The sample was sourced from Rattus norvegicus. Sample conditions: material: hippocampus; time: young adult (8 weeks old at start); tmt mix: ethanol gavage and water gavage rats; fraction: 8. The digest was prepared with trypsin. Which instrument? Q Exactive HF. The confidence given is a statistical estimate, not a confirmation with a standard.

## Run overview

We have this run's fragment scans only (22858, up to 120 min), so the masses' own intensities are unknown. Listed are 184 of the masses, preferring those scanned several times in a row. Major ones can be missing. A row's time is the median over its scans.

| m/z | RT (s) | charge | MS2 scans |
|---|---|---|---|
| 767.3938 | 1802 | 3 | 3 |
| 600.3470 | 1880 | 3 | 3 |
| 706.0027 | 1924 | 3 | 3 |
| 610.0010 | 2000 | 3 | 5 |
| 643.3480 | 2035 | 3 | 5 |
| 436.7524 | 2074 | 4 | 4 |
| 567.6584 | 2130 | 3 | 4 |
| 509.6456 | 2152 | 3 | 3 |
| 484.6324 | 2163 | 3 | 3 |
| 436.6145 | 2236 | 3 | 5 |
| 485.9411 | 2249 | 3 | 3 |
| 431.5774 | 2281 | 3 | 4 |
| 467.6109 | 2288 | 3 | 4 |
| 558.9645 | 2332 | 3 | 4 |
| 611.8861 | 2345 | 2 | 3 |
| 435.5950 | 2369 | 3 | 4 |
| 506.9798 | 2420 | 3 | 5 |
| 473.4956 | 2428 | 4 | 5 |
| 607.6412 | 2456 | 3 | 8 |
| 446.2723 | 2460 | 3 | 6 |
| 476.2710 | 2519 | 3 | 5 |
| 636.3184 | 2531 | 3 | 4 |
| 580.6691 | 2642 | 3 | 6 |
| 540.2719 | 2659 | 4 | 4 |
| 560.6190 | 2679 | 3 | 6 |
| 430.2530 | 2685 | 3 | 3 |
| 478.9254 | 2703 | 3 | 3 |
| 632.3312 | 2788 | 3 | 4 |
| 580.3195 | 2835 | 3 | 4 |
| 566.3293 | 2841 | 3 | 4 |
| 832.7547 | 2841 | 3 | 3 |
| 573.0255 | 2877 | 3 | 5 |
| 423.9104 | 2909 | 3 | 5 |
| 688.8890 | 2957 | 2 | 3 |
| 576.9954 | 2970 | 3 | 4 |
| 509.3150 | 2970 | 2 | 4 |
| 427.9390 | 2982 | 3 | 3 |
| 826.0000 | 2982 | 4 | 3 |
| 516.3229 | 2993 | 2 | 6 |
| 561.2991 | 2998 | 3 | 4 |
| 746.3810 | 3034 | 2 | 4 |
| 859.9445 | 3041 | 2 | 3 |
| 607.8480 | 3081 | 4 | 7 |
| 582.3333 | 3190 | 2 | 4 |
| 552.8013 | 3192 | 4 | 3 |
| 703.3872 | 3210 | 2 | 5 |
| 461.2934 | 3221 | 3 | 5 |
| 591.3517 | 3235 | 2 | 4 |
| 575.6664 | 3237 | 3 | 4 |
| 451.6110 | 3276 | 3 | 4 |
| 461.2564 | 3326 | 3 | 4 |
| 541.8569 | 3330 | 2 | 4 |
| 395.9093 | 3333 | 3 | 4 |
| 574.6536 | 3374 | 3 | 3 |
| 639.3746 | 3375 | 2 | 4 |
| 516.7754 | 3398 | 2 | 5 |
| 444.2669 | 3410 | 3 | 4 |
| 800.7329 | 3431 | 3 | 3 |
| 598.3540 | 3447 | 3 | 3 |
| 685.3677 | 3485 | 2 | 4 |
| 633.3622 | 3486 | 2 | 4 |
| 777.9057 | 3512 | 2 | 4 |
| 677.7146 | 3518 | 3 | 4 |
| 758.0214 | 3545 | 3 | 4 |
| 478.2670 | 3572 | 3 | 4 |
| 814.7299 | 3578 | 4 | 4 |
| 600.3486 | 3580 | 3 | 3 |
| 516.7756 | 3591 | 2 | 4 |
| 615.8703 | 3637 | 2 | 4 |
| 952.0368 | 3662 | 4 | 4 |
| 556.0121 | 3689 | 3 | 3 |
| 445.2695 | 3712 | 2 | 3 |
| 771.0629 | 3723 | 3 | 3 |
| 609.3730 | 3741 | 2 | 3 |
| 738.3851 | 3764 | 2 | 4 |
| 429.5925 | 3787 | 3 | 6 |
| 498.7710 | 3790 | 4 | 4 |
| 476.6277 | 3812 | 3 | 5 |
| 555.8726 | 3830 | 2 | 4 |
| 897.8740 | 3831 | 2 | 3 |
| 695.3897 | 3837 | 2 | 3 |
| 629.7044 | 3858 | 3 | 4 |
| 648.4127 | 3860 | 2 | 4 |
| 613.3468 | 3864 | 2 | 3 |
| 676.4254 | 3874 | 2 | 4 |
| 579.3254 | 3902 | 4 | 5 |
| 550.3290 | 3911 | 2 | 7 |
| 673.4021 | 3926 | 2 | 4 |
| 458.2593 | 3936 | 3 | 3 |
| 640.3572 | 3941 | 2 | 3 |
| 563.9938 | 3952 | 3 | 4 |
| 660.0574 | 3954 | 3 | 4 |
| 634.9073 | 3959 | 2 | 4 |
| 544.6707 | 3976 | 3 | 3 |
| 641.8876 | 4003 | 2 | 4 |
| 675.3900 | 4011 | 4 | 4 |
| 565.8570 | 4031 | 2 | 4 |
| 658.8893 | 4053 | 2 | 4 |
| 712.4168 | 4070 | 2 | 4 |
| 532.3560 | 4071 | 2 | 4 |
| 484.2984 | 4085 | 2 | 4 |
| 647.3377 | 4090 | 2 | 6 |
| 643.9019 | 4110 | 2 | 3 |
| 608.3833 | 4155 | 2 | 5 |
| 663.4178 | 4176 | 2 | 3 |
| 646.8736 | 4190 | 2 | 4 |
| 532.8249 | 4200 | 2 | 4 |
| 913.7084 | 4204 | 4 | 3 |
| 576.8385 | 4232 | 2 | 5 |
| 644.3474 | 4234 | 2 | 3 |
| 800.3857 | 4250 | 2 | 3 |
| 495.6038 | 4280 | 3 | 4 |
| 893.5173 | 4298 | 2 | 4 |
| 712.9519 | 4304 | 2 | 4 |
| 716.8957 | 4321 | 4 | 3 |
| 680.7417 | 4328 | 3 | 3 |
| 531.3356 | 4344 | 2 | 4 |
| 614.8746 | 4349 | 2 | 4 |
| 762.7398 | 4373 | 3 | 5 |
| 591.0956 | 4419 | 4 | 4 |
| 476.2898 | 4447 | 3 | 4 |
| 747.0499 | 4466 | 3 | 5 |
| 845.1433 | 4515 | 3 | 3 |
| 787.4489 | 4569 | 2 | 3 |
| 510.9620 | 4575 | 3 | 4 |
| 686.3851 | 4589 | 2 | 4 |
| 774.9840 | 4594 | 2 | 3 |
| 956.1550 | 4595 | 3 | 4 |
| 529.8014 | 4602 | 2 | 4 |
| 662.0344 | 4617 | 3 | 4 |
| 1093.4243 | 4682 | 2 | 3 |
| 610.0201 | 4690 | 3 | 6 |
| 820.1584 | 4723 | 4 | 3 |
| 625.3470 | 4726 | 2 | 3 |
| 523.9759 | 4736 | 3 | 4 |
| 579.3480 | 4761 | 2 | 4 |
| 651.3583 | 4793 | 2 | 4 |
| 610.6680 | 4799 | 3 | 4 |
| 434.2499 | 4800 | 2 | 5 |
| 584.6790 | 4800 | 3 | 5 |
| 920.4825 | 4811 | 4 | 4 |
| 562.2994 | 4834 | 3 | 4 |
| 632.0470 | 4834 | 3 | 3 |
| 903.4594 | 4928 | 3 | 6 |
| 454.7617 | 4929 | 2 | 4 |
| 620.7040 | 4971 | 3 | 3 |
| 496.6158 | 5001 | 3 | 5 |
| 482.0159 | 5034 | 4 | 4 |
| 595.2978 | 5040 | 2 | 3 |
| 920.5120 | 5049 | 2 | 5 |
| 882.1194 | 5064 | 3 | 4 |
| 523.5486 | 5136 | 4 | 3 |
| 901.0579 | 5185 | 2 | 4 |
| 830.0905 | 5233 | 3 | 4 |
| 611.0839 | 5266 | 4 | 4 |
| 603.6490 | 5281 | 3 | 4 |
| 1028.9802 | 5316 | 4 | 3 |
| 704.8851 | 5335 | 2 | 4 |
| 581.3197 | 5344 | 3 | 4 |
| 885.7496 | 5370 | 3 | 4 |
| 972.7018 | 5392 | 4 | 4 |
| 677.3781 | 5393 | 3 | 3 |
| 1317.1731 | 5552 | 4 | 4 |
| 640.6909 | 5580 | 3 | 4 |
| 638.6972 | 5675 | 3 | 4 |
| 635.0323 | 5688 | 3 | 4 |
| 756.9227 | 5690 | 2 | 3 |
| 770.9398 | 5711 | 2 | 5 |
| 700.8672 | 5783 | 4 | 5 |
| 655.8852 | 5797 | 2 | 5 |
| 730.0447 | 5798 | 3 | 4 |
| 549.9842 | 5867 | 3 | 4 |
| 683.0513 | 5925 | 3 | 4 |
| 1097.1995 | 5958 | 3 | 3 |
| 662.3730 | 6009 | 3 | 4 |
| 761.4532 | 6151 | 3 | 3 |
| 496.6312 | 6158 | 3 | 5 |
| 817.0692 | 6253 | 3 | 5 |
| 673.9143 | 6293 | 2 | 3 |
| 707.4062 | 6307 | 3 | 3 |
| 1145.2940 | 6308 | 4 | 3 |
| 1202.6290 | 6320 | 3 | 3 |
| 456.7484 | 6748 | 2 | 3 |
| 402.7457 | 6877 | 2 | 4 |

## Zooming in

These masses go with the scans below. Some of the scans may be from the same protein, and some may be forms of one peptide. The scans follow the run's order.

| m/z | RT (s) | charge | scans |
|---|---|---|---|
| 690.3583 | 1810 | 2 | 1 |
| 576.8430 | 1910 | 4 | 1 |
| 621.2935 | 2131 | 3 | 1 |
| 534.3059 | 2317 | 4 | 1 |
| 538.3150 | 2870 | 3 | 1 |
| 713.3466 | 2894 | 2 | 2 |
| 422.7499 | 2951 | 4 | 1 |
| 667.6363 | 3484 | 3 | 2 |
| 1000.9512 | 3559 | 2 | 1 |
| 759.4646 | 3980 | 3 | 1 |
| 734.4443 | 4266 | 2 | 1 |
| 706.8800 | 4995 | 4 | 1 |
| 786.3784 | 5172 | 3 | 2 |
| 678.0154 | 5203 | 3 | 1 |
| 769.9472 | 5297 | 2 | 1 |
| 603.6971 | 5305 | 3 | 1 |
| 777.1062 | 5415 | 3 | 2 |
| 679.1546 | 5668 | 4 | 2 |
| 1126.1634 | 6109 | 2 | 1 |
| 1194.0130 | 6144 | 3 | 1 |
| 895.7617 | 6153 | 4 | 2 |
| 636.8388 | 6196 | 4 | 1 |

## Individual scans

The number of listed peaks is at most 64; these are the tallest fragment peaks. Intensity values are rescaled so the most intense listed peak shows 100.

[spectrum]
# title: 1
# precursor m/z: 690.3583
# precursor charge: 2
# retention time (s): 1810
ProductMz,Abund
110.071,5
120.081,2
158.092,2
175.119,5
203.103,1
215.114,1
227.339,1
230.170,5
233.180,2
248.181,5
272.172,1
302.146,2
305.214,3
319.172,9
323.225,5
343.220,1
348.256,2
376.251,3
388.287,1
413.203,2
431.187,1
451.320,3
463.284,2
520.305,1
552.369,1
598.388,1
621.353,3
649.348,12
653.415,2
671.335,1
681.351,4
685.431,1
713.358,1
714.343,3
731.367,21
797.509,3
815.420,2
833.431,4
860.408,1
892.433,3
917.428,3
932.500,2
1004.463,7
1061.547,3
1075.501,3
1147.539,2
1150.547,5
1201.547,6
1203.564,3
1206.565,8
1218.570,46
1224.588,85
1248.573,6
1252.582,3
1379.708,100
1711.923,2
Leading candidate: [+304.2071]-ASGEPSVESGR 99%
Source protein: Dihydropyrimidinase-related protein 2 (Dpysl2, A0A8I6ANE0)
Annotated peaks: parent = 1379.708 | y7 = 731.367 | b4 = 649.348 | y3 = 319.172 | y10 = 1004.463 | y1 = 175.119 | parent-H2O++ = 681.351 | b6 = 833.431 | b1 = 376.251 | cleaved tag = 305.214 | b8 = 1061.547 | y9 = 917.428 | y7-NH3 = 714.343 | a4 = 621.353 | b2 = 463.284 | y1-NH3 = 158.092 | b7 = 932.500 | b6-H2O = 815.420 | int. EPSV = 413.203 | a1 = 348.256 | y3-NH3 = 302.146 | b3 = 520.305 | y7-H2O = 713.358 | y2-NH3 = 215.114 | y4-NH3 = 431.187 | y8 = 860.408

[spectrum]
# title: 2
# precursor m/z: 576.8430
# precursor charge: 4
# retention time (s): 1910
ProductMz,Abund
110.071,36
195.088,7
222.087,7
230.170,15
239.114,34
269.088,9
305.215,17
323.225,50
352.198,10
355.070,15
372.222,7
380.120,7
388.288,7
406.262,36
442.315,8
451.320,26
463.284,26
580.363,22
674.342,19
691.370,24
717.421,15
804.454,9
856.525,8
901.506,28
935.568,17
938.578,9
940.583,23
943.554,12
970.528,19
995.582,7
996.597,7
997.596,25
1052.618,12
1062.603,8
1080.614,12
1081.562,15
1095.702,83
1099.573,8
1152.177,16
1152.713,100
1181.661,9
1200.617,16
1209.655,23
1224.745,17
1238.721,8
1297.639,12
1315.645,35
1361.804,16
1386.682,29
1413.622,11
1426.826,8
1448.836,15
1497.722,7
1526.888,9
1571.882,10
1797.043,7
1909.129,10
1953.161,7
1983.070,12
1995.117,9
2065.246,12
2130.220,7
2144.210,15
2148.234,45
Leading candidate: [+304.2071]-THLSLSHEPDK[+304.2071]K[+304.2071] 99%
Source protein: Monofunctional C1-tetrahydrofolate synthase, mitochondrial (Mthfd1l, B2GUZ3)
Annotated peaks: y4 = 1095.702 | Imm-H = 110.071 | b1 = 406.262 | y1 = 451.320 | b8 = 1209.655 | cleaved tag = 305.215 | y5 = 1224.745 | y6 = 1361.804 | y7 = 1448.836 | b6 = 943.554 | a7 = 1052.618 | b7 = 1080.614 | a8 = 1181.661 | b7-H2O = 1062.603 | y2++ = 442.315 | b5 = 856.525 | b4++ = 372.222

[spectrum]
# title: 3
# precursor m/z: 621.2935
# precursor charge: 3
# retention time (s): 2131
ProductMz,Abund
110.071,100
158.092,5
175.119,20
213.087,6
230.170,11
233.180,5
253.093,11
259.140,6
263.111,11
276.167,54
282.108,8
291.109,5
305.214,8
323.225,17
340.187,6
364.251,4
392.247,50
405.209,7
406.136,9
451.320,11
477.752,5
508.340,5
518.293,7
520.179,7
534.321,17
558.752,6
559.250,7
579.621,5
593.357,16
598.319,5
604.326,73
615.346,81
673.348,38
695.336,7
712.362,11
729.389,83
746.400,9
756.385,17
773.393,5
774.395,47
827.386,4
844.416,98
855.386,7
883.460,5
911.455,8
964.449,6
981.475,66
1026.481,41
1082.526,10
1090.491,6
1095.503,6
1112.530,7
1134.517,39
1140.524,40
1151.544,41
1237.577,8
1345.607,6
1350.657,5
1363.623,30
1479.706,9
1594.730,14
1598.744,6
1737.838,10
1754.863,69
Leading candidate: unassigned

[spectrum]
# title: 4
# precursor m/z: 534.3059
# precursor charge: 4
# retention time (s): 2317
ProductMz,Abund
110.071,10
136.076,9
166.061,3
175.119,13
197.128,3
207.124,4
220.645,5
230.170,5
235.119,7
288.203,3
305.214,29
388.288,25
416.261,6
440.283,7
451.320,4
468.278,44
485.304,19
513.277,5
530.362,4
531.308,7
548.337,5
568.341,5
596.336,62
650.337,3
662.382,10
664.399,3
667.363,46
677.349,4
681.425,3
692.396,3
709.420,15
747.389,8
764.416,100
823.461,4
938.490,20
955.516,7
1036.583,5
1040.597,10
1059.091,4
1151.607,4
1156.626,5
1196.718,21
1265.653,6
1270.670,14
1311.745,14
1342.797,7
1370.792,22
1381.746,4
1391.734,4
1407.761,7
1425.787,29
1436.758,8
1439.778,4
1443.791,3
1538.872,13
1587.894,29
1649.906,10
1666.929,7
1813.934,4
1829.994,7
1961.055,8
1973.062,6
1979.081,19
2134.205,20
Leading candidate: [+304.2071]-YQINDK[+304.2071]PHNQIR 99%
Source protein: Mitochondrial ribosomal protein S30 (Mrps30, A0A8I6AUY4)
Annotated peaks: y6 = 764.416 | b2 = 596.336 | y5 = 667.363 | b1 = 468.278 | y9 = 1425.787 | cleaved tag = 305.214 | b6 = 1370.792 | y7 = 1196.718 | parent = 2134.205 | b5 = 938.490 | b3 = 709.420 | y8 = 1311.745 | y1 = 175.119 | y10 = 1538.872 | Imm-H = 110.071 | int. NDK[+304.2071] = 662.382 | y11-NH3 = 1649.906 | Imm-Y = 136.076 | y6-NH3 = 747.389 | y11 = 1666.929 | b10-NH3 = 1829.994 | int. PH = 235.119 | a6 = 1342.797 | a1 = 440.283 | y3 = 416.261 | int. DK[+304.2071] = 548.337 | a2 = 568.341 | y4-NH3 = 513.277 | int. K[+304.2071]P = 530.362 | int. PH-CO = 207.124 | b4 = 823.461 | a3 = 681.425 | y5-NH3 = 650.337 | b3-NH3 = 692.396 | y2 = 288.203

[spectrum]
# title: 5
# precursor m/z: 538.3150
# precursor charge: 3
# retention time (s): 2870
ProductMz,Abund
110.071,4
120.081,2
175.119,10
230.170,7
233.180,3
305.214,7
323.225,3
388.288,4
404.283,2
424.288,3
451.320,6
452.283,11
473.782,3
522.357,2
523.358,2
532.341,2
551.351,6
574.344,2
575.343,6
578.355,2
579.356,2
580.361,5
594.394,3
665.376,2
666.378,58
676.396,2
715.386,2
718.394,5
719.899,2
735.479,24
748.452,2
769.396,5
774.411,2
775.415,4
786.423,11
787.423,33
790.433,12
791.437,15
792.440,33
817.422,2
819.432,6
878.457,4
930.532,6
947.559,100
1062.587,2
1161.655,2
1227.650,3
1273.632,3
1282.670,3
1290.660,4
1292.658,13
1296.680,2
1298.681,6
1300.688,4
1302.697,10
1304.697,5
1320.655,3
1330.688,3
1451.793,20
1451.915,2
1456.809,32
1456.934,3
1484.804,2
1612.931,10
Leading candidate: [+304.2071]-FVDPDK[+304.2071]QR 99%
Source protein: FERM domain containing 5 (Frmd5, A0ABK0LPZ1)
Annotated peaks: y5 = 947.559 | b3 = 666.378 | y3 = 735.479 | b1 = 452.283 | parent = 1612.931 | y1 = 175.119 | cleaved tag = 305.214 | y5-NH3 = 930.532 | b2 = 551.351 | b5 = 878.457 | a1 = 424.288 | a2 = 523.358 | y6 = 1062.587 | Imm-F = 120.081 | int. DK[+304.2071]Q = 676.396 | y7 = 1161.655

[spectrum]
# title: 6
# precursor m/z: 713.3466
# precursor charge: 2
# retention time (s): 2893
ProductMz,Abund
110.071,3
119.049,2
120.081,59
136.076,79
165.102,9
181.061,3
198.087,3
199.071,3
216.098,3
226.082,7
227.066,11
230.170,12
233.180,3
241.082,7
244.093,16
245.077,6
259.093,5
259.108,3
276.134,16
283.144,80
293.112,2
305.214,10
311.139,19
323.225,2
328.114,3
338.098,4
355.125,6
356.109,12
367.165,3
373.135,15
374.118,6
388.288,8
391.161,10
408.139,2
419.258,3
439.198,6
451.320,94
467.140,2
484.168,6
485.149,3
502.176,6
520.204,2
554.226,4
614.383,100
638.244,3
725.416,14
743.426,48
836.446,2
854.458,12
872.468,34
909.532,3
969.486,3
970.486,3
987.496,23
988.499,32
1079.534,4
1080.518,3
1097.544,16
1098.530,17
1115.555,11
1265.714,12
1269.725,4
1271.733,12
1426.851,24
Leading candidate: YFQDEEYK[+304.2071] 99%
Source protein: Synaptic vesicle glycoprotein 2B (Sv2b, Q63564)
Annotated peaks: y2 = 614.383 | y1 = 451.320 | a2 = 283.144 | Imm-Y = 136.076 | Imm-F = 120.081 | y3 = 743.426 | y4 = 872.468 | y5 = 987.496 | b2 = 311.139 | y6-NH3 = 1098.530 | int. QD = 244.093 | y6-H2O = 1097.544 | int. FQ = 276.134 | int. QDE = 373.135 | y3-H2O = 725.416 | y4-H2O = 854.458 | int. DEE-H2O = 356.109 | int. DE-H2O = 227.066 | y6 = 1115.555 | cleaved tag = 305.214 | int. FQD = 391.161 | int. EE-H2O = 241.082 | int. DEE = 374.118 | b3 = 439.198 | int. QDE-H2O = 355.125 | int. DE = 245.077 | int. QDEE = 502.176 | int. EE = 259.093 | b4 = 554.226 | y5-H2O isotope = 970.486 | int. QD-CO = 216.098 | y5-H2O = 969.486 | int. FQDE = 520.204 | int. EY = 293.112

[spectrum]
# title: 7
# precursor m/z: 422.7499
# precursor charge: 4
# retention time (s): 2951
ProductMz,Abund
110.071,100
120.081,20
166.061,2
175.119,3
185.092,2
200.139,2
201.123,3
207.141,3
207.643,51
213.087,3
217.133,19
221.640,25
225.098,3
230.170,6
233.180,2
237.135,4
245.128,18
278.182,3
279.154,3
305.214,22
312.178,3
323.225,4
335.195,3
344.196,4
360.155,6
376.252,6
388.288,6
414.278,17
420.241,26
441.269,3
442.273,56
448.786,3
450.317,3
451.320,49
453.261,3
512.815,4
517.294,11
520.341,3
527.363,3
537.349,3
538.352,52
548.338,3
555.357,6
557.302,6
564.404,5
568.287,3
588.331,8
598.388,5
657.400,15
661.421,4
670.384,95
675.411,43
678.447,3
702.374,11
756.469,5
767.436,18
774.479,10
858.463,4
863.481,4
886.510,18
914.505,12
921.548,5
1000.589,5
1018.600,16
Leading candidate: [+304.2071]-HLDPFVHSK[+304.2071] 99%
Source protein: 1-phosphatidylinositol 3-phosphate 5-kinase (Pikfyve, A0A8I5YBG1)
Annotated peaks: Imm-H = 110.071 | b3 = 670.384 | b1 = 442.273 | y2 = 538.352 | y1 = 451.320 | y3 = 675.411 | b1++ = 221.640 | cleaved tag = 305.214 | Imm-F = 120.081 | int. PF-CO = 217.133 | a5 = 886.510 | b4 = 767.436 | int. PF = 245.128 | a1 = 414.278 | y6 = 1018.600 | y3-H2O = 657.400 | b5 = 914.505 | y4 = 774.479 | int. DPF = 360.155 | b2 = 555.357 | y5 = 921.548 | y4-H2O = 756.469 | y6-H2O = 1000.589 | int. VH = 237.135 | int. PFV = 344.196 | int. HS = 225.098 | a2 = 527.363 | b2-H2O = 537.349 | int. PFVHS = 568.287 | int. DP = 213.087 | y2-H2O = 520.341 | b2++ = 278.182 | int. DP-CO = 185.092

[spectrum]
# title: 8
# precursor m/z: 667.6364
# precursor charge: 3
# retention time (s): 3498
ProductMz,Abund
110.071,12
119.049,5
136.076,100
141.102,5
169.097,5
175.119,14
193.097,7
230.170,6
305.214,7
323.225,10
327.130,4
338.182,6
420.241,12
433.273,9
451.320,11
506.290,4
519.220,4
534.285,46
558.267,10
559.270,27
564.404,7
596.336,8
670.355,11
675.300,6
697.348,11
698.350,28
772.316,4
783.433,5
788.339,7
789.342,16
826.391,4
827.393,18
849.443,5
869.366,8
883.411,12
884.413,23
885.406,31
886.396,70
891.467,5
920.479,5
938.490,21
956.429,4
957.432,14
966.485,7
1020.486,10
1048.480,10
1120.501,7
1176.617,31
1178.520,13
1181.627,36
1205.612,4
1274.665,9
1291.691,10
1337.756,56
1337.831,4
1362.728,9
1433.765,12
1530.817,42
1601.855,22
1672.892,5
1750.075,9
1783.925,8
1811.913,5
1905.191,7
Leading candidate: [+304.2071]-DNYEGYAPNDGYYR 99%
Source protein: Synaptic vesicle glycoprotein 2B (Sv2b, Q63564)
Annotated peaks: Imm-Y = 136.076 | b2 = 534.285 | y1 = 175.119 | b5 = 883.411 | b1 = 420.241 | b3 = 697.348 | y4 = 558.267 | cleaved tag = 305.214 | y2 = 338.182 | int. PND = 327.130 | a2 = 506.290 | b4 = 826.391

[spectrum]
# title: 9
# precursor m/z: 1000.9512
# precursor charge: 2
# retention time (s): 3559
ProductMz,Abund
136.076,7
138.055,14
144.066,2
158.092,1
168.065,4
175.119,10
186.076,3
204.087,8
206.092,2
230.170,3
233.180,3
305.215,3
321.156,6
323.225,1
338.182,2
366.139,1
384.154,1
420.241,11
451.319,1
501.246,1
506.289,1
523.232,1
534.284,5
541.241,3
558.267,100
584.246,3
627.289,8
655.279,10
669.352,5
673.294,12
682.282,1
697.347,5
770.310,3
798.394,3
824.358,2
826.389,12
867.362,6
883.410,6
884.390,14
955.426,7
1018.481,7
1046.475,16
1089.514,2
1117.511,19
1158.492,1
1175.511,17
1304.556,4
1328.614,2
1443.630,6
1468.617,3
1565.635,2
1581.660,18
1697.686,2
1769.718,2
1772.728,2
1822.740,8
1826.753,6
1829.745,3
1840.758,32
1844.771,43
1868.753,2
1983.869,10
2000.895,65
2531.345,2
Same neutral mass as scan 8, at another charge. Shared peaks include scan 8's b1, b2, b3, b4, b5, y1, y2 and y4.
Leading candidate: [+304.2071]-DNYEGYAPNDGYYR 99%
Source protein: Synaptic vesicle glycoprotein 2B (Sv2b, Q63564)
Annotated peaks: y4 = 558.267 | parent = 2000.895 | b7 = 1117.511 | y13 = 1581.660 | y10 = 1175.511 | b6 = 1046.475 | y7 = 884.390 | y5 = 673.294 | b4 = 826.389 | b1 = 420.241 | y1 = 175.119 | y5-H2O = 655.279 | a6 = 1018.481 | y8 = 955.426 | Imm-Y = 136.076 | y7-NH3 = 867.362 | b5 = 883.410 | y2-NH3 = 321.156 | b10 = 1443.630 | b3 = 697.347 | a3 = 669.352 | b2 = 534.284 | y11 = 1304.556 | cleaved tag = 305.215 | y6-NH3 = 770.310 | a4 = 798.394 | y4-NH3 = 541.241 | y2 = 338.182 | a7 = 1089.514 | b9 = 1328.614 | y1-NH3 = 158.092 | y3 = 501.246 | y10-NH3 = 1158.492 | int. GYY = 384.154 | a2 = 506.289

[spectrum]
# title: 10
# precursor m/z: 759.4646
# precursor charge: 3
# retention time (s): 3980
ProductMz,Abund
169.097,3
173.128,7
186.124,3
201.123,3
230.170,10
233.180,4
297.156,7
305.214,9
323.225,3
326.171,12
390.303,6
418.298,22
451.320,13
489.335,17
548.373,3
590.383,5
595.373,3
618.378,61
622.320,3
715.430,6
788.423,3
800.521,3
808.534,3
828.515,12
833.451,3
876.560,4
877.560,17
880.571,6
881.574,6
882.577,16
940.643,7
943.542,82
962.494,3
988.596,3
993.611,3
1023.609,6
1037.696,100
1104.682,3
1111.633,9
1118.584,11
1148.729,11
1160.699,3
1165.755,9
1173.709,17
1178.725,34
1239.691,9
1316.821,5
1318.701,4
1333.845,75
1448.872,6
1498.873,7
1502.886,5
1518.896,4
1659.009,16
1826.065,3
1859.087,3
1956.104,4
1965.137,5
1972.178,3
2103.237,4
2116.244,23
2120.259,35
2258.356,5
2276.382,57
Leading candidate: [+304.2071]-LAEPLDPAQPGK[+304.2071]K[+304.2071] 99%
Source protein: Cytoplasmic aconitate hydratase (Aco1, Q63270)
Annotated peaks: y4 = 1037.696 | b6 = 943.542 | y7 = 1333.845 | b3 = 618.378 | parent = 2276.382 | b1 = 418.298 | b2 = 489.335 | y10 = 1659.009 | y1 = 451.320 | int. PLD = 326.171 | b5 = 828.515 | y5-NH3 = 1148.729 | b9 = 1239.691 | cleaved tag = 305.214 | b8 = 1111.633 | y5 = 1165.755 | int. PAQ = 297.156 | y3 = 940.643 | b4 = 715.430 | a1 = 390.303 | y8 = 1448.872 | a3 = 590.383 | y7-NH3 = 1316.821 | a5 = 800.521 | int. PA = 169.097 | y12 = 1859.087 | int. PLDPAQ = 622.320 | b12 = 1826.065

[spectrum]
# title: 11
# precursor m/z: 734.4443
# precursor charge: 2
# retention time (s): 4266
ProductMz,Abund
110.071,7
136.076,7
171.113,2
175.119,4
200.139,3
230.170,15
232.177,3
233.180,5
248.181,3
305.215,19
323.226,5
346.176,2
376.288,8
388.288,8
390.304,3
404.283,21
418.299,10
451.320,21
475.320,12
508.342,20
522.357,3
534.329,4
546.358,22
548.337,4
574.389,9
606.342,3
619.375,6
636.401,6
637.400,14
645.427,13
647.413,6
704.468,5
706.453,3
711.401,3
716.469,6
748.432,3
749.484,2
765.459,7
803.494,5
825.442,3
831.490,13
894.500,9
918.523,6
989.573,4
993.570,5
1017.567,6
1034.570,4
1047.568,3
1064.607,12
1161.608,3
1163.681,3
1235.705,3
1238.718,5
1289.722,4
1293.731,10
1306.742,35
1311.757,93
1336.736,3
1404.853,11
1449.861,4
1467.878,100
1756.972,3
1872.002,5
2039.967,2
Leading candidate: [+304.2071]-VAVEQWK[+304.2071] 99%
Source protein: Janus kinase and microtubule interacting protein 3 (Jakmip3, D3ZXX4)
Annotated peaks: parent = 1467.878 | y1 = 451.320 | b1 = 404.283 | cleaved tag = 305.215 | y2 = 637.400 | b5 = 831.490 | y6 = 1064.607 | b2 = 475.320 | y4 = 894.500 | b3 = 574.389 | a1 = 376.288 | y3 = 765.459 | b6 = 1017.567 | y5 = 993.570 | a6 = 989.573 | y3-NH3 = 748.432
Likely interfering peptide: [+304.2071]-LQVASDENYK[+304.2071]DPTNLQGK[+304.2071] (4+), giving y2 = 508.342 | b2 = 546.358 | y3 = 636.401 | b3 = 645.427 | y4 = 749.484 | b5 = 803.494 | b6 = 918.523 | b7 = 1047.568 | b8 = 1161.608 | b10 = 1756.972 | b11 = 1872.002

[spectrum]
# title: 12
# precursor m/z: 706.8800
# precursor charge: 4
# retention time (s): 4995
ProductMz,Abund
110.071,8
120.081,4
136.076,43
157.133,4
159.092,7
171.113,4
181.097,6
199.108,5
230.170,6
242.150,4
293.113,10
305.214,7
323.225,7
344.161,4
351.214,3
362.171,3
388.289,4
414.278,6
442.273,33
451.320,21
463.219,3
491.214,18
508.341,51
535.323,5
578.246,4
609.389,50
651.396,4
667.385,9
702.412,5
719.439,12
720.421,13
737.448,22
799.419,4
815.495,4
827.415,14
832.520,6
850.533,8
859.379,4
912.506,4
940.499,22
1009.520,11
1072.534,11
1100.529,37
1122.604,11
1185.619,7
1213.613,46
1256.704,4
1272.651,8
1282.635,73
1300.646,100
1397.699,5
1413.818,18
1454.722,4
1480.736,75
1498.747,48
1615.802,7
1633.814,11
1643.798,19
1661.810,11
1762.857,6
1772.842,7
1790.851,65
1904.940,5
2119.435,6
Leading candidate: [+304.2071]-HPQC[+57.0215]LC[+57.0215]LSPTYELALQTGK[+304.2071] 99%
Source protein: RNA helicase (Ddx19a, A0A8J8Y6U2)
Annotated peaks: b8 = 1300.646 | b10-H2O = 1480.736 | b8-H2O = 1282.635 | b12 = 1790.851 | y2 = 508.341 | y3 = 609.389 | b10 = 1498.747 | b7 = 1213.613 | Imm-Y = 136.076 | b6 = 1100.529 | b1 = 442.273 | y4 = 737.448 | b5 = 940.499 | y1 = 451.320 | b11-H2O = 1643.798 | int. PTYE = 491.214 | b4 = 827.415 | y4-NH3 = 720.421 | y4-H2O = 719.439 | b11 = 1661.810 | a6 = 1072.534 | a11 = 1633.814 | int. YE = 293.113 | b3 = 667.385 | y5 = 850.533 | Imm-H = 110.071 | a8 = 1272.651 | cleaved tag = 305.214 | b12-H2O = 1772.842 | a7 = 1185.619 | int. PT-H2O = 181.097 | a12 = 1762.857 | y5-H2O = 832.520 | a1 = 414.278 | b9 = 1397.699 | int. PT = 199.108 | a5 = 912.506 | int. PTY-H2O = 344.161 | int. LQ = 242.150 | int. PT-CO = 171.113 | a4 = 799.419 | int. PTY = 362.171

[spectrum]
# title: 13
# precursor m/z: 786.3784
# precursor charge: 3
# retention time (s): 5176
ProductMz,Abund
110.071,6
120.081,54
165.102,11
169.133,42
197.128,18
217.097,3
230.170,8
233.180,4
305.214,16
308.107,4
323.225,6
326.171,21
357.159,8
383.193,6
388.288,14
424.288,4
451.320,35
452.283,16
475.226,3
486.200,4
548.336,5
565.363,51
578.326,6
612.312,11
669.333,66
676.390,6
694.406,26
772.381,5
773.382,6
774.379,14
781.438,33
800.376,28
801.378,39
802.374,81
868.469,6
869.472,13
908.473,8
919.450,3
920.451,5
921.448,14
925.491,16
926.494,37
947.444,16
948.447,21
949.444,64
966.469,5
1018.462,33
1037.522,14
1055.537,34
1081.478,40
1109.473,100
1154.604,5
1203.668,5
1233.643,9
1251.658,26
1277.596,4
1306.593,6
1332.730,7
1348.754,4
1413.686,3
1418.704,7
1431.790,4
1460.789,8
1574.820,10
Leading candidate: [+304.2071]-FC[+57.0215]GMFC[+57.0215]PVEGSSENK[+304.2071] 99%
Source protein: Dihydropyrimidinase-related protein 2 (Dpysl2, A0A8I6ANE0)
Annotated peaks: b3 = 669.333 | Imm-F = 120.081 | y2 = 565.363 | y1 = 451.320 | y4 = 781.438 | b4 = 800.376 | y3 = 694.406 | int. PVE = 326.171 | y6 = 925.491 | b1 = 452.283 | b5 = 947.444 | cleaved tag = 305.214 | b2 = 612.312 | int. C[+57.0215]PV = 357.159 | y3-H2O = 676.390 | y5 = 868.469 | int. PVEG = 383.193 | a4 = 772.381 | y2-NH3 = 548.336 | int. C[+57.0215]PVE = 486.200 | a1 = 424.288 | a5 = 919.450

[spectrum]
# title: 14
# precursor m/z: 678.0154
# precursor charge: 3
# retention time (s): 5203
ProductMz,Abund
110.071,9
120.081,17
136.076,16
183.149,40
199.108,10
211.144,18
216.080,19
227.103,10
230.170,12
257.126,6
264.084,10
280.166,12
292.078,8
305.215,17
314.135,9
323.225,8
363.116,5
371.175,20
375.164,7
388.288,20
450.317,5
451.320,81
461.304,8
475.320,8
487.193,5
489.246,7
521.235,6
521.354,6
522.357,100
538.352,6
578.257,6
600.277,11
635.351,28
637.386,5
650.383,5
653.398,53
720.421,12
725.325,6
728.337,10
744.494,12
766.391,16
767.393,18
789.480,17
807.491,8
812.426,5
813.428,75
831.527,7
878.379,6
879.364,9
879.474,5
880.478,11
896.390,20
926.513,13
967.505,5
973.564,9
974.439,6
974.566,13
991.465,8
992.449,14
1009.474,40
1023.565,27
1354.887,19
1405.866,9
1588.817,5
Leading candidate: YTQQGFGNLPIC[+57.0215]MAK[+304.2071] 99%
Source protein: Monofunctional C1-tetrahydrofolate synthase, mitochondrial (Mthfd1l, B2GUZ3)
Annotated peaks: y2 = 522.357 | y1 = 451.320 | y4 = 813.428 | y3 = 653.398 | int. LP-CO = 183.149 | b9 = 1009.474 | y6 = 1023.565 | int. PIC[+57.0215] = 371.175 | b8 = 896.390 | int. LP = 211.144 | Imm-F = 120.081 | cleaved tag = 305.215 | Imm-Y = 136.076 | b9-NH3 = 992.449 | y5 = 926.513 | int. C[+57.0215]M-CO = 264.084 | b8-NH3 = 879.364 | b9-H2O = 991.465 | int. C[+57.0215]M = 292.078 | b3-H2O = 375.164 | b5 = 578.257 | b6 = 725.325 | int. QQ = 257.126 | b4 = 521.235 | b8-H2O = 878.379 | int. C[+57.0215]MA = 363.116

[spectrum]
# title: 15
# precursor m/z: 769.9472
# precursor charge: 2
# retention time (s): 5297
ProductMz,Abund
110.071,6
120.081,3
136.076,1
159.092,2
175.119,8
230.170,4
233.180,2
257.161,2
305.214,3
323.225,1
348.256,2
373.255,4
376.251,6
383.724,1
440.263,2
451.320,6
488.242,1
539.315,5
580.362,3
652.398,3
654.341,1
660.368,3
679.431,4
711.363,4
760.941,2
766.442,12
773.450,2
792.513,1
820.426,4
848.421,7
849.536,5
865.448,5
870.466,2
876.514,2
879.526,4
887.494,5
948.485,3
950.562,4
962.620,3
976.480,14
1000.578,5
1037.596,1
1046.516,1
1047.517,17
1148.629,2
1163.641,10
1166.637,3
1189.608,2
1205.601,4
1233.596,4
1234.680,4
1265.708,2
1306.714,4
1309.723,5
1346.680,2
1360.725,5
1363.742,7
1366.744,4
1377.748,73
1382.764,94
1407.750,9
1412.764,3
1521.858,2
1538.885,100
Leading candidate: [+304.2071]-AYLNIASEVVR 99%
Source protein: NUBP iron-sulfur cluster assembly factor like (Nubpl, A0A8I6ARC8)
Annotated peaks: parent = 1538.885 | b4 = 766.442 | y10 = 1163.641 | y1 = 175.119 | b1 = 376.251 | y9 = 1000.578 | b2 = 539.315 | y8 = 887.494 | b6 = 950.562 | b5 = 879.526 | y3 = 373.255 | cleaved tag = 305.214 | b3 = 652.398 | b8 = 1166.637 | y6 = 660.368 | y7 = 773.450 | a1 = 348.256 | b8-H2O = 1148.629 | b9 = 1265.708 | parent-H2O++ = 760.941 | y2-NH3 = 257.161 | y8-NH3 = 870.466 | b7 = 1037.596 | Imm-Y = 136.076

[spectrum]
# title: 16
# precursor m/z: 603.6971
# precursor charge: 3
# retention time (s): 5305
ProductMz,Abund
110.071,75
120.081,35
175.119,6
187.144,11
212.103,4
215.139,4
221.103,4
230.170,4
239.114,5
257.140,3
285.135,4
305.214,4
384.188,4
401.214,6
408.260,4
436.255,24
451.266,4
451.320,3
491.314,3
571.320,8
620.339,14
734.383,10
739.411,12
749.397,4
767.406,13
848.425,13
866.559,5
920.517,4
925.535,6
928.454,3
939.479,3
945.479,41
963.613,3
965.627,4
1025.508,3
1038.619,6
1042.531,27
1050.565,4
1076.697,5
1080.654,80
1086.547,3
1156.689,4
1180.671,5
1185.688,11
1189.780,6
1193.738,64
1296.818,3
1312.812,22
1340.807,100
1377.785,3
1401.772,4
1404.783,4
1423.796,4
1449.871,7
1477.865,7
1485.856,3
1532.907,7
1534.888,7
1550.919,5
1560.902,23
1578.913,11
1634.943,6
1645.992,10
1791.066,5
Leading candidate: [+304.2071]-EK[+304.2071]VDIFHTLV 99%
Source protein: Intraflagellar transport 27 (Ift27, A0A8I5ZYK4)
Annotated peaks: b6 = 1340.807 | b4 = 1080.654 | Imm-H = 110.071 | b5 = 1193.738 | Imm-F = 120.081 | b8-H2O = 1560.902 | a6 = 1312.812 | int. TL-CO = 187.144 | b8 = 1578.913 | b7 = 1477.865 | a7 = 1449.871 | int. HT = 239.114 | b2 = 866.559 | a8 = 1550.919 | int. TL = 215.139 | cleaved tag = 305.214 | int. FH = 285.135 | y4-H2O = 451.266 | int. HT-H2O = 221.103 | b3 = 965.627 | int. FH-CO = 257.140
Likely interfering peptide: [+304.2071]-MPSFPPNYGLPER (3+), giving y1 = 175.119 | y3 = 401.214 | y5 = 571.320 | b3 = 620.339 | y6 = 734.383 | b4 = 767.406 | y7 = 848.425 | y8 = 945.479 | y9 = 1042.531

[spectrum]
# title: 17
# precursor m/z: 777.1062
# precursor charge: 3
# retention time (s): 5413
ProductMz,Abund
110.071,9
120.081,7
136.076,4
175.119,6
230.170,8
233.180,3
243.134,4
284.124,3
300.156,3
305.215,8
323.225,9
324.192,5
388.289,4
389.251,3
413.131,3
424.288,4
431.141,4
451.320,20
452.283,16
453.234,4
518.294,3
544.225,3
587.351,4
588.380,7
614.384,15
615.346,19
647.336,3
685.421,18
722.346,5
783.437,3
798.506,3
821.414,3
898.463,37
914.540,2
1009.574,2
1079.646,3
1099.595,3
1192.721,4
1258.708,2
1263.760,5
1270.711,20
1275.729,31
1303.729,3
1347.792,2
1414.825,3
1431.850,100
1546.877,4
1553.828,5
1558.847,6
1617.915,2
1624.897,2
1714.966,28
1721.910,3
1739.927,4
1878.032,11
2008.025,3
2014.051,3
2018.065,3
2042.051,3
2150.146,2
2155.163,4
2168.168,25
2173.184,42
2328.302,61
Leading candidate: [+304.2071]-FYPADPAALK[+304.2071]EEITR 99%
Source protein: FERM domain containing 5 (Frmd5, A0ABK0LPZ1)
Annotated peaks: y10 = 1431.850 | b5 = 898.463 | y13 = 1714.966 | b2 = 615.346 | b1 = 452.283 | y14 = 1878.032 | cleaved tag = 305.215 | Imm-F = 120.081 | y1 = 175.119 | y8 = 1263.760 | int. EI = 243.134 | y11 = 1546.877 | Imm-Y = 136.076 | a1 = 424.288 | y7 = 1192.721 | a2 = 587.351 | y4 = 518.294 | int. PAD = 284.124 | b4 = 783.437 | y3 = 389.251 | y10-NH3 = 1414.825 | y5 = 647.336 | y6 = 1079.646 | y12 = 1617.915

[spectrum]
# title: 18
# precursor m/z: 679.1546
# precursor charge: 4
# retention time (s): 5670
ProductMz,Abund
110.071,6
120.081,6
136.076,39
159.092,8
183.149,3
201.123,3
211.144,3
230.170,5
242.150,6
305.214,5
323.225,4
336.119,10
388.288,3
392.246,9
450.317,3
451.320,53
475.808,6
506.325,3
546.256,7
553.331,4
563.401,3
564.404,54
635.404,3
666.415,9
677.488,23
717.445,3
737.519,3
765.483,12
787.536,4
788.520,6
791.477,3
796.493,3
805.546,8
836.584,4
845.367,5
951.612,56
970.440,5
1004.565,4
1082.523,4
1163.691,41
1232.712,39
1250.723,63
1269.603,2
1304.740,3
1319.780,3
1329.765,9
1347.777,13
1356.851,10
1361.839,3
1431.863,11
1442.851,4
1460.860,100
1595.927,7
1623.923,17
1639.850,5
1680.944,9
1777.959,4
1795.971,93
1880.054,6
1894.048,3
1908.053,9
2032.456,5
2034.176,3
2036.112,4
Leading candidate: [+304.2071]-K[+304.2071]VDPDSPLYGDLQLLK[+304.2071] 99%
Source protein: Ubiquitin-conjugating enzyme E2 Q2 (Ube2q2l, A6JZZ5)
Annotated peaks: b8 = 1460.860 | b11 = 1795.971 | b6 = 1250.723 | b3 = 951.612 | y2 = 564.404 | y1 = 451.320 | b5 = 1163.691 | b6-H2O = 1232.712 | Imm-Y = 136.076 | y3 = 677.488 | b9 = 1623.923 | b7 = 1347.777 | int. YGD = 336.119 | b7-H2O = 1329.765 | b10 = 1680.944 | y4 = 805.546 | a9 = 1595.927 | int. PLYGD = 546.256 | y4-NH3 = 788.520 | int. LQ = 242.150 | cleaved tag = 305.214 | y4-H2O = 787.536 | b2 = 836.584 | b11-H2O = 1777.959 | b8-H2O = 1442.851 | int. PL-CO = 183.149 | b1 = 737.519 | a7 = 1319.780 | int. PL = 211.144

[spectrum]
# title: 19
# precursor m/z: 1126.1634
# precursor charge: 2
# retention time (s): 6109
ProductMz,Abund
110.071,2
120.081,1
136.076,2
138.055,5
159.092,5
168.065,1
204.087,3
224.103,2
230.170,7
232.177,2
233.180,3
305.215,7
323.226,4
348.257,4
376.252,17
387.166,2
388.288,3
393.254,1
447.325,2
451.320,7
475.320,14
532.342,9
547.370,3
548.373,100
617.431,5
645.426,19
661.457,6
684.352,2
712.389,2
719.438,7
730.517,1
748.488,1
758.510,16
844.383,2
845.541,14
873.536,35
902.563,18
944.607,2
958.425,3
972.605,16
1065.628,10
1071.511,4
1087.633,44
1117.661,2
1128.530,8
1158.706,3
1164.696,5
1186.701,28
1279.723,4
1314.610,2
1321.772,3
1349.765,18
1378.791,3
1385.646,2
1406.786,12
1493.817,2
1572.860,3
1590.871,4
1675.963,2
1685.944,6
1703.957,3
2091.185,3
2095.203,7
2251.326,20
Leading candidate: [+304.2071]-AVGLLDVDVYGPSIPK[+304.2071] 99%
Source protein: NUBP iron-sulfur cluster assembly factor like (Nubpl, A0A8I6ARC8)
Annotated peaks: y2 = 548.373 | b8 = 1087.633 | b6 = 873.536 | b9 = 1186.701 | parent = 2251.326 | b4 = 645.426 | y6 = 902.563 | b10 = 1349.765 | b1 = 376.252 | b7 = 972.605 | b5 = 758.510 | y5 = 845.541 | b2 = 475.320 | b11 = 1406.786 | y7 = 1065.628 | b3 = 532.342 | y1 = 451.320 | cleaved tag = 305.215 | y3 = 661.457 | b14-H2O = 1685.944 | y8 = 1164.696 | a4 = 617.431 | b13 = 1590.871 | a1 = 348.257 | y9 = 1279.723 | b13-H2O = 1572.860 | a10 = 1321.772 | y10 = 1378.791 | a9 = 1158.706 | b14 = 1703.957 | Imm-Y = 136.076 | a2 = 447.325 | a14 = 1675.963 | y11 = 1493.817 | a7 = 944.607 | parent-NH3++ = 1117.661 | a5 = 730.517 | y4 = 748.488

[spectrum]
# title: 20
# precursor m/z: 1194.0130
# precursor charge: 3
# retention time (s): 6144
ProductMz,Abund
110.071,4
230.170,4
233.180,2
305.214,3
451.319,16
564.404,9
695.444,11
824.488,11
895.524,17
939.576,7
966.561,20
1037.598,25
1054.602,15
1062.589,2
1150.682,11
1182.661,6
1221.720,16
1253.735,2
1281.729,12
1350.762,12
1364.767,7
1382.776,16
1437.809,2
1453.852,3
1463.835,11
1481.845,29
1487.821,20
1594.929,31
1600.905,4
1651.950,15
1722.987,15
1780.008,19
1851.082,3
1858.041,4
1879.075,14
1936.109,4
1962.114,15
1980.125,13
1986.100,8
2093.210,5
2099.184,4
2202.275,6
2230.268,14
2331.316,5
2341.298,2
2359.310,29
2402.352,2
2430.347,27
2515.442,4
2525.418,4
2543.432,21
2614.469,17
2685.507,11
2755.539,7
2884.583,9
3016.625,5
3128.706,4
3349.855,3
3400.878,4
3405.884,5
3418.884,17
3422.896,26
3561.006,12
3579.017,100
Leading candidate: [+304.2071]-SK[+304.2071]DDQVTVIGAGVTLHEALAAAEMLK[+304.2071] 99%
Source protein: Transketolase (Tkt, P50137)
Annotated peaks: b9 = 1594.929 | b17 = 2359.310 | b8 = 1481.845 | b18 = 2430.347 | y7 = 1037.598 | b19 = 2543.432 | y6 = 966.561 | y11 = 1487.821 | b12 = 1780.008 | b20 = 2614.469 | y5 = 895.524 | y1 = 451.319 | b7 = 1382.776 | y9 = 1221.720 | b4 = 1054.602 | b11 = 1722.987 | b14-H2O = 1962.114 | b10 = 1651.950 | b16 = 2230.268 | b13 = 1879.075 | b14 = 1980.125 | y10 = 1350.762 | b6 = 1281.729 | y8 = 1150.682 | b8-H2O = 1463.835 | b21 = 2685.507 | y3 = 695.444 | y4 = 824.488 | y2 = 564.404 | y17 = 1986.100 | b3 = 939.576 | b7-H2O = 1364.767 | b5 = 1182.661 | a16 = 2202.275 | b24 = 3016.625 | b15 = 2093.210 | a17 = 2331.316 | a19 = 2515.442 | y15 = 1858.041 | Imm-H = 110.071 | y18 = 2099.184 | b19-H2O = 2525.418 | y12 = 1600.905 | a8 = 1453.852 | a13 = 1851.082 | cleaved tag = 305.214 | b17-H2O = 2341.298 | a18 = 2402.352 | a6 = 1253.735

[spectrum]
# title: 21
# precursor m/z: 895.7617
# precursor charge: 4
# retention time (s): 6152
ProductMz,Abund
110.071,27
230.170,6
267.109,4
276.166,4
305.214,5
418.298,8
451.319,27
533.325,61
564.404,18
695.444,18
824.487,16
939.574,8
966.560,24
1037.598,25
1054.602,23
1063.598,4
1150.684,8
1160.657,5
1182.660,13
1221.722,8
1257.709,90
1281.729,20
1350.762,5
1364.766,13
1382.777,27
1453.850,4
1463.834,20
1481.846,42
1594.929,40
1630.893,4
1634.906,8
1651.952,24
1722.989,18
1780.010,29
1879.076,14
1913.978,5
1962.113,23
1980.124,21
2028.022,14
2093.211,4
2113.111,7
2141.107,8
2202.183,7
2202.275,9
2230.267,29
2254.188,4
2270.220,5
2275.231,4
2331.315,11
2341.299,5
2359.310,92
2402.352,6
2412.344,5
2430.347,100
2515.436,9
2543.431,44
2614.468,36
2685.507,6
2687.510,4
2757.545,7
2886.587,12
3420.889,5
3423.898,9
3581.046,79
Same neutral mass as scan 20, at another charge and at about the same time. The peaks in common include that scan's y2, y3, y4, y6, y7, y8, y9 and y10.
Leading candidate: [+304.2071]-SK[+304.2071]DDQVTVIGAGVTLHEALAAAEMLK[+304.2071] 99%
Source protein: Transketolase (Tkt, P50137)
Annotated peaks: b18 = 2430.347 | b17 = 2359.310 | b19 = 2543.431 | b8 = 1481.846 | b9 = 1594.929 | b20 = 2614.468 | b16 = 2230.267 | b12 = 1780.010 | Imm-H = 110.071 | y1 = 451.319 | b7 = 1382.777 | y7 = 1037.598 | y6 = 966.560 | b10 = 1651.952 | b14-H2O = 1962.113 | b4 = 1054.602 | b14 = 1980.124 | b6 = 1281.729 | b8-H2O = 1463.834 | y3 = 695.444 | y2 = 564.404 | b11 = 1722.989 | y4 = 824.487 | b13 = 1879.076 | b5 = 1182.660 | b7-H2O = 1364.766 | a17 = 2331.315 | a16 = 2202.275 | a19 = 2515.436 | b3 = 939.574 | y8 = 1150.684 | y9 = 1221.722 | b21 = 2685.507 | a18 = 2402.352 | b18-H2O = 2412.344 | cleaved tag = 305.214 | y10 = 1350.762 | b17-H2O = 2341.299 | b15 = 2093.211 | a8 = 1453.850 | y25+++ = 1063.598 | int. HE = 267.109

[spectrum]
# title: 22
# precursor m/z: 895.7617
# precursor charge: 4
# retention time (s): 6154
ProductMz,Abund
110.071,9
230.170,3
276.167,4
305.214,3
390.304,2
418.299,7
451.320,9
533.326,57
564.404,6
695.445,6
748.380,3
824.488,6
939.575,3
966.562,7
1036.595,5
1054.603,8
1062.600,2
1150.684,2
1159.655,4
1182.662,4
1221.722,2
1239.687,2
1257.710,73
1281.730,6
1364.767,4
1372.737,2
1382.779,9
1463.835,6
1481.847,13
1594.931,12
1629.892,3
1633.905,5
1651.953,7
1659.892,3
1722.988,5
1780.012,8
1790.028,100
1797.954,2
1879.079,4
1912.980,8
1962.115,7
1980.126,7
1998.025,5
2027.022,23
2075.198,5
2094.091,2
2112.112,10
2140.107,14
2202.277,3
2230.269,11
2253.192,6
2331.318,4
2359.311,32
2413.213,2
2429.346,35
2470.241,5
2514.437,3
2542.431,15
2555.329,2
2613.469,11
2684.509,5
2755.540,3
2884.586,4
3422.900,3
Same precursor as scan 21 and at about the same time. Shared peaks include scan 21's b17, y1, y2, y3, y4, y6, y8 and y9.
Leading candidate: [+304.2071]-SK[+304.2071]DDQVTVIGAGVTLHEALAAAEMLK[+304.2071] 99%
Source protein: Transketolase (Tkt, P50137)
Annotated peaks: b17 = 2359.311 | b8 = 1481.847 | b9 = 1594.931 | b16 = 2230.269 | b7 = 1382.779 | Imm-H = 110.071 | y1 = 451.320 | b4 = 1054.603 | b12 = 1780.012 | b10 = 1651.953 | b14-H2O = 1962.115 | b14 = 1980.126 | y6 = 966.562 | b6 = 1281.730 | b8-H2O = 1463.835 | y2 = 564.404 | y3 = 695.445 | y4 = 824.488 | b11 = 1722.988 | b4-H2O = 1036.595 | b15-H2O = 2075.198 | b7-H2O = 1364.767 | b5 = 1182.662 | b13 = 1879.079 | a17 = 2331.318 | cleaved tag = 305.214 | a16 = 2202.277 | b3 = 939.575 | y9 = 1221.722 | y8 = 1150.684

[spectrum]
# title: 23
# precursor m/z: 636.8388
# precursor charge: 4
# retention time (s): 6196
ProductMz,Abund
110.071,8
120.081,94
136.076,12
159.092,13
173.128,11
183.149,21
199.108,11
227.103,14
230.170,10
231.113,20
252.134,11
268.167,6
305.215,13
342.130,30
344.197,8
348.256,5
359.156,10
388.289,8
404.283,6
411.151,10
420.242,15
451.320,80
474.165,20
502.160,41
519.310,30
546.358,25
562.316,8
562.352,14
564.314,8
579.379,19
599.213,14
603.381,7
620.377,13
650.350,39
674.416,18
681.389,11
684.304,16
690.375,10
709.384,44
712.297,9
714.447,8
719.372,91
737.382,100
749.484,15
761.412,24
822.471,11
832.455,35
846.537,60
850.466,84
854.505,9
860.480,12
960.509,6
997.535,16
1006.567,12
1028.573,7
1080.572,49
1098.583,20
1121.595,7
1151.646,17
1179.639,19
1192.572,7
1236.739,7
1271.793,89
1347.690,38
Leading candidate: [+304.2071]-DVMSLFTVPEDC[+57.0215]PIGQK[+304.2071] 99%
Source protein: a variant or close relative of AMP deaminase 3 (Ampd3, O09178)
Annotated peaks: b4 = 737.382 | Imm-F = 120.081 | b4-H2O = 719.372 | b5 = 850.466 | y1 = 451.320 | y5 = 846.537 | b7-H2O = 1080.572 | a4 = 709.384 | int. PEDC[+57.0215] = 502.160 | b3 = 650.350 | y9 = 1347.690 | b5-H2O = 832.455 | b2 = 519.310 | int. PED = 342.130 | b7 = 1098.583 | y2 = 579.379 | b8-H2O = 1179.639 | b6 = 997.535 | b1 = 420.242 | y4 = 749.484 | int. PE = 227.103 | int. PEDC[+57.0215]P = 599.213 | y2-NH3 = 562.352 | cleaved tag = 305.215 | y6 = 1006.567 | a5 = 822.471 | int. PE-CO = 199.108 | int. PEDC[+57.0215]PI = 712.297 | y7 = 1121.595 | int. PIG = 268.167

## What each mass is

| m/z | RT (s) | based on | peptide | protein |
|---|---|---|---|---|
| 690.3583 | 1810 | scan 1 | [+304.2071]-ASGEPSVESGR | Dpysl2 |
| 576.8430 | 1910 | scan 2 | [+304.2071]-THLSLSHEPDK[+304.2071]K[+304.2071] | Mthfd1l |
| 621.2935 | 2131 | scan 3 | unknown | - |
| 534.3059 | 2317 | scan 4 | [+304.2071]-YQINDK[+304.2071]PHNQIR | Mrps30 |
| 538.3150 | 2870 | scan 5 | [+304.2071]-FVDPDK[+304.2071]QR | Frmd5 |
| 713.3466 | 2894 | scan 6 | YFQDEEYK[+304.2071] | Sv2b |
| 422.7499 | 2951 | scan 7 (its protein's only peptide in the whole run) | [+304.2071]-HLDPFVHSK[+304.2071] | Pikfyve (rests on one peptide) |
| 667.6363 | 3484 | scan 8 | [+304.2071]-DNYEGYAPNDGYYR | Sv2b |
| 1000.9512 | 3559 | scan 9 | [+304.2071]-DNYEGYAPNDGYYR | Sv2b |
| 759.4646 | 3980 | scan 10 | [+304.2071]-LAEPLDPAQPGK[+304.2071]K[+304.2071] | Aco1 |
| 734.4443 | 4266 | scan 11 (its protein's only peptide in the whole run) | [+304.2071]-VAVEQWK[+304.2071] | Jakmip3 (rests on one peptide) |
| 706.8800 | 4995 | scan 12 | [+304.2071]-HPQC[+57.0215]LC[+57.0215]LSPTYELALQTGK[+304.2071] | Ddx19a |
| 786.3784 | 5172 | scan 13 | [+304.2071]-FC[+57.0215]GMFC[+57.0215]PVEGSSENK[+304.2071] | Dpysl2 |
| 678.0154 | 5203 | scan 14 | YTQQGFGNLPIC[+57.0215]MAK[+304.2071] | Mthfd1l |
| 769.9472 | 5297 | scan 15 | [+304.2071]-AYLNIASEVVR | Nubpl |
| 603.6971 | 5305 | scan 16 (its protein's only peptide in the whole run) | [+304.2071]-EK[+304.2071]VDIFHTLV | Ift27 (rests on one peptide) |
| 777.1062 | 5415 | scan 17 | [+304.2071]-FYPADPAALK[+304.2071]EEITR | Frmd5 |
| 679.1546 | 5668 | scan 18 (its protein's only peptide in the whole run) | [+304.2071]-K[+304.2071]VDPDSPLYGDLQLLK[+304.2071] | Ube2q2l (rests on one peptide) |
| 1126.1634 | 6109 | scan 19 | [+304.2071]-AVGLLDVDVYGPSIPK[+304.2071] | Nubpl |
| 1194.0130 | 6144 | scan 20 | [+304.2071]-SK[+304.2071]DDQVTVIGAGVTLHEALAAAEMLK[+304.2071] | Tkt |
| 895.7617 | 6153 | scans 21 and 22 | [+304.2071]-SK[+304.2071]DDQVTVIGAGVTLHEALAAAEMLK[+304.2071] | Tkt |
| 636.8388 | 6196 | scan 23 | [+304.2071]-DVMSLFTVPEDC[+57.0215]PIGQK[+304.2071] | a variant or close relative of Ampd3 |

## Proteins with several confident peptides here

- Scans 1 and 13: 2 peptides of Dihydropyrimidinase-related protein 2 (Dpysl2, A0A8I6ANE0). These scans cover residues 34-48 and 85-95 of its 673 residues.
- Scans 2 and 14: 2 peptides of Monofunctional C1-tetrahydrofolate synthase, mitochondrial (Mthfd1l, B2GUZ3). These scans cover residues 894-920 of its 977 residues.
- Scans 5 and 17: 2 peptides of FERM domain containing 5 (Frmd5, A0ABK0LPZ1). These scans cover residues 62-69 and 96-110 of its 599 residues.
- Scans 6, 8 and 9: 2 peptides of Synaptic vesicle glycoprotein 2B (Sv2b, Q63564). These scans cover residues 8-21 and 417-424 of its 683 residues.
- Scans 15 and 19: 2 peptides of NUBP iron-sulfur cluster assembly factor like (Nubpl, A0A8I6ARC8). These scans cover residues 100-115 and 302-312 of its 319 residues.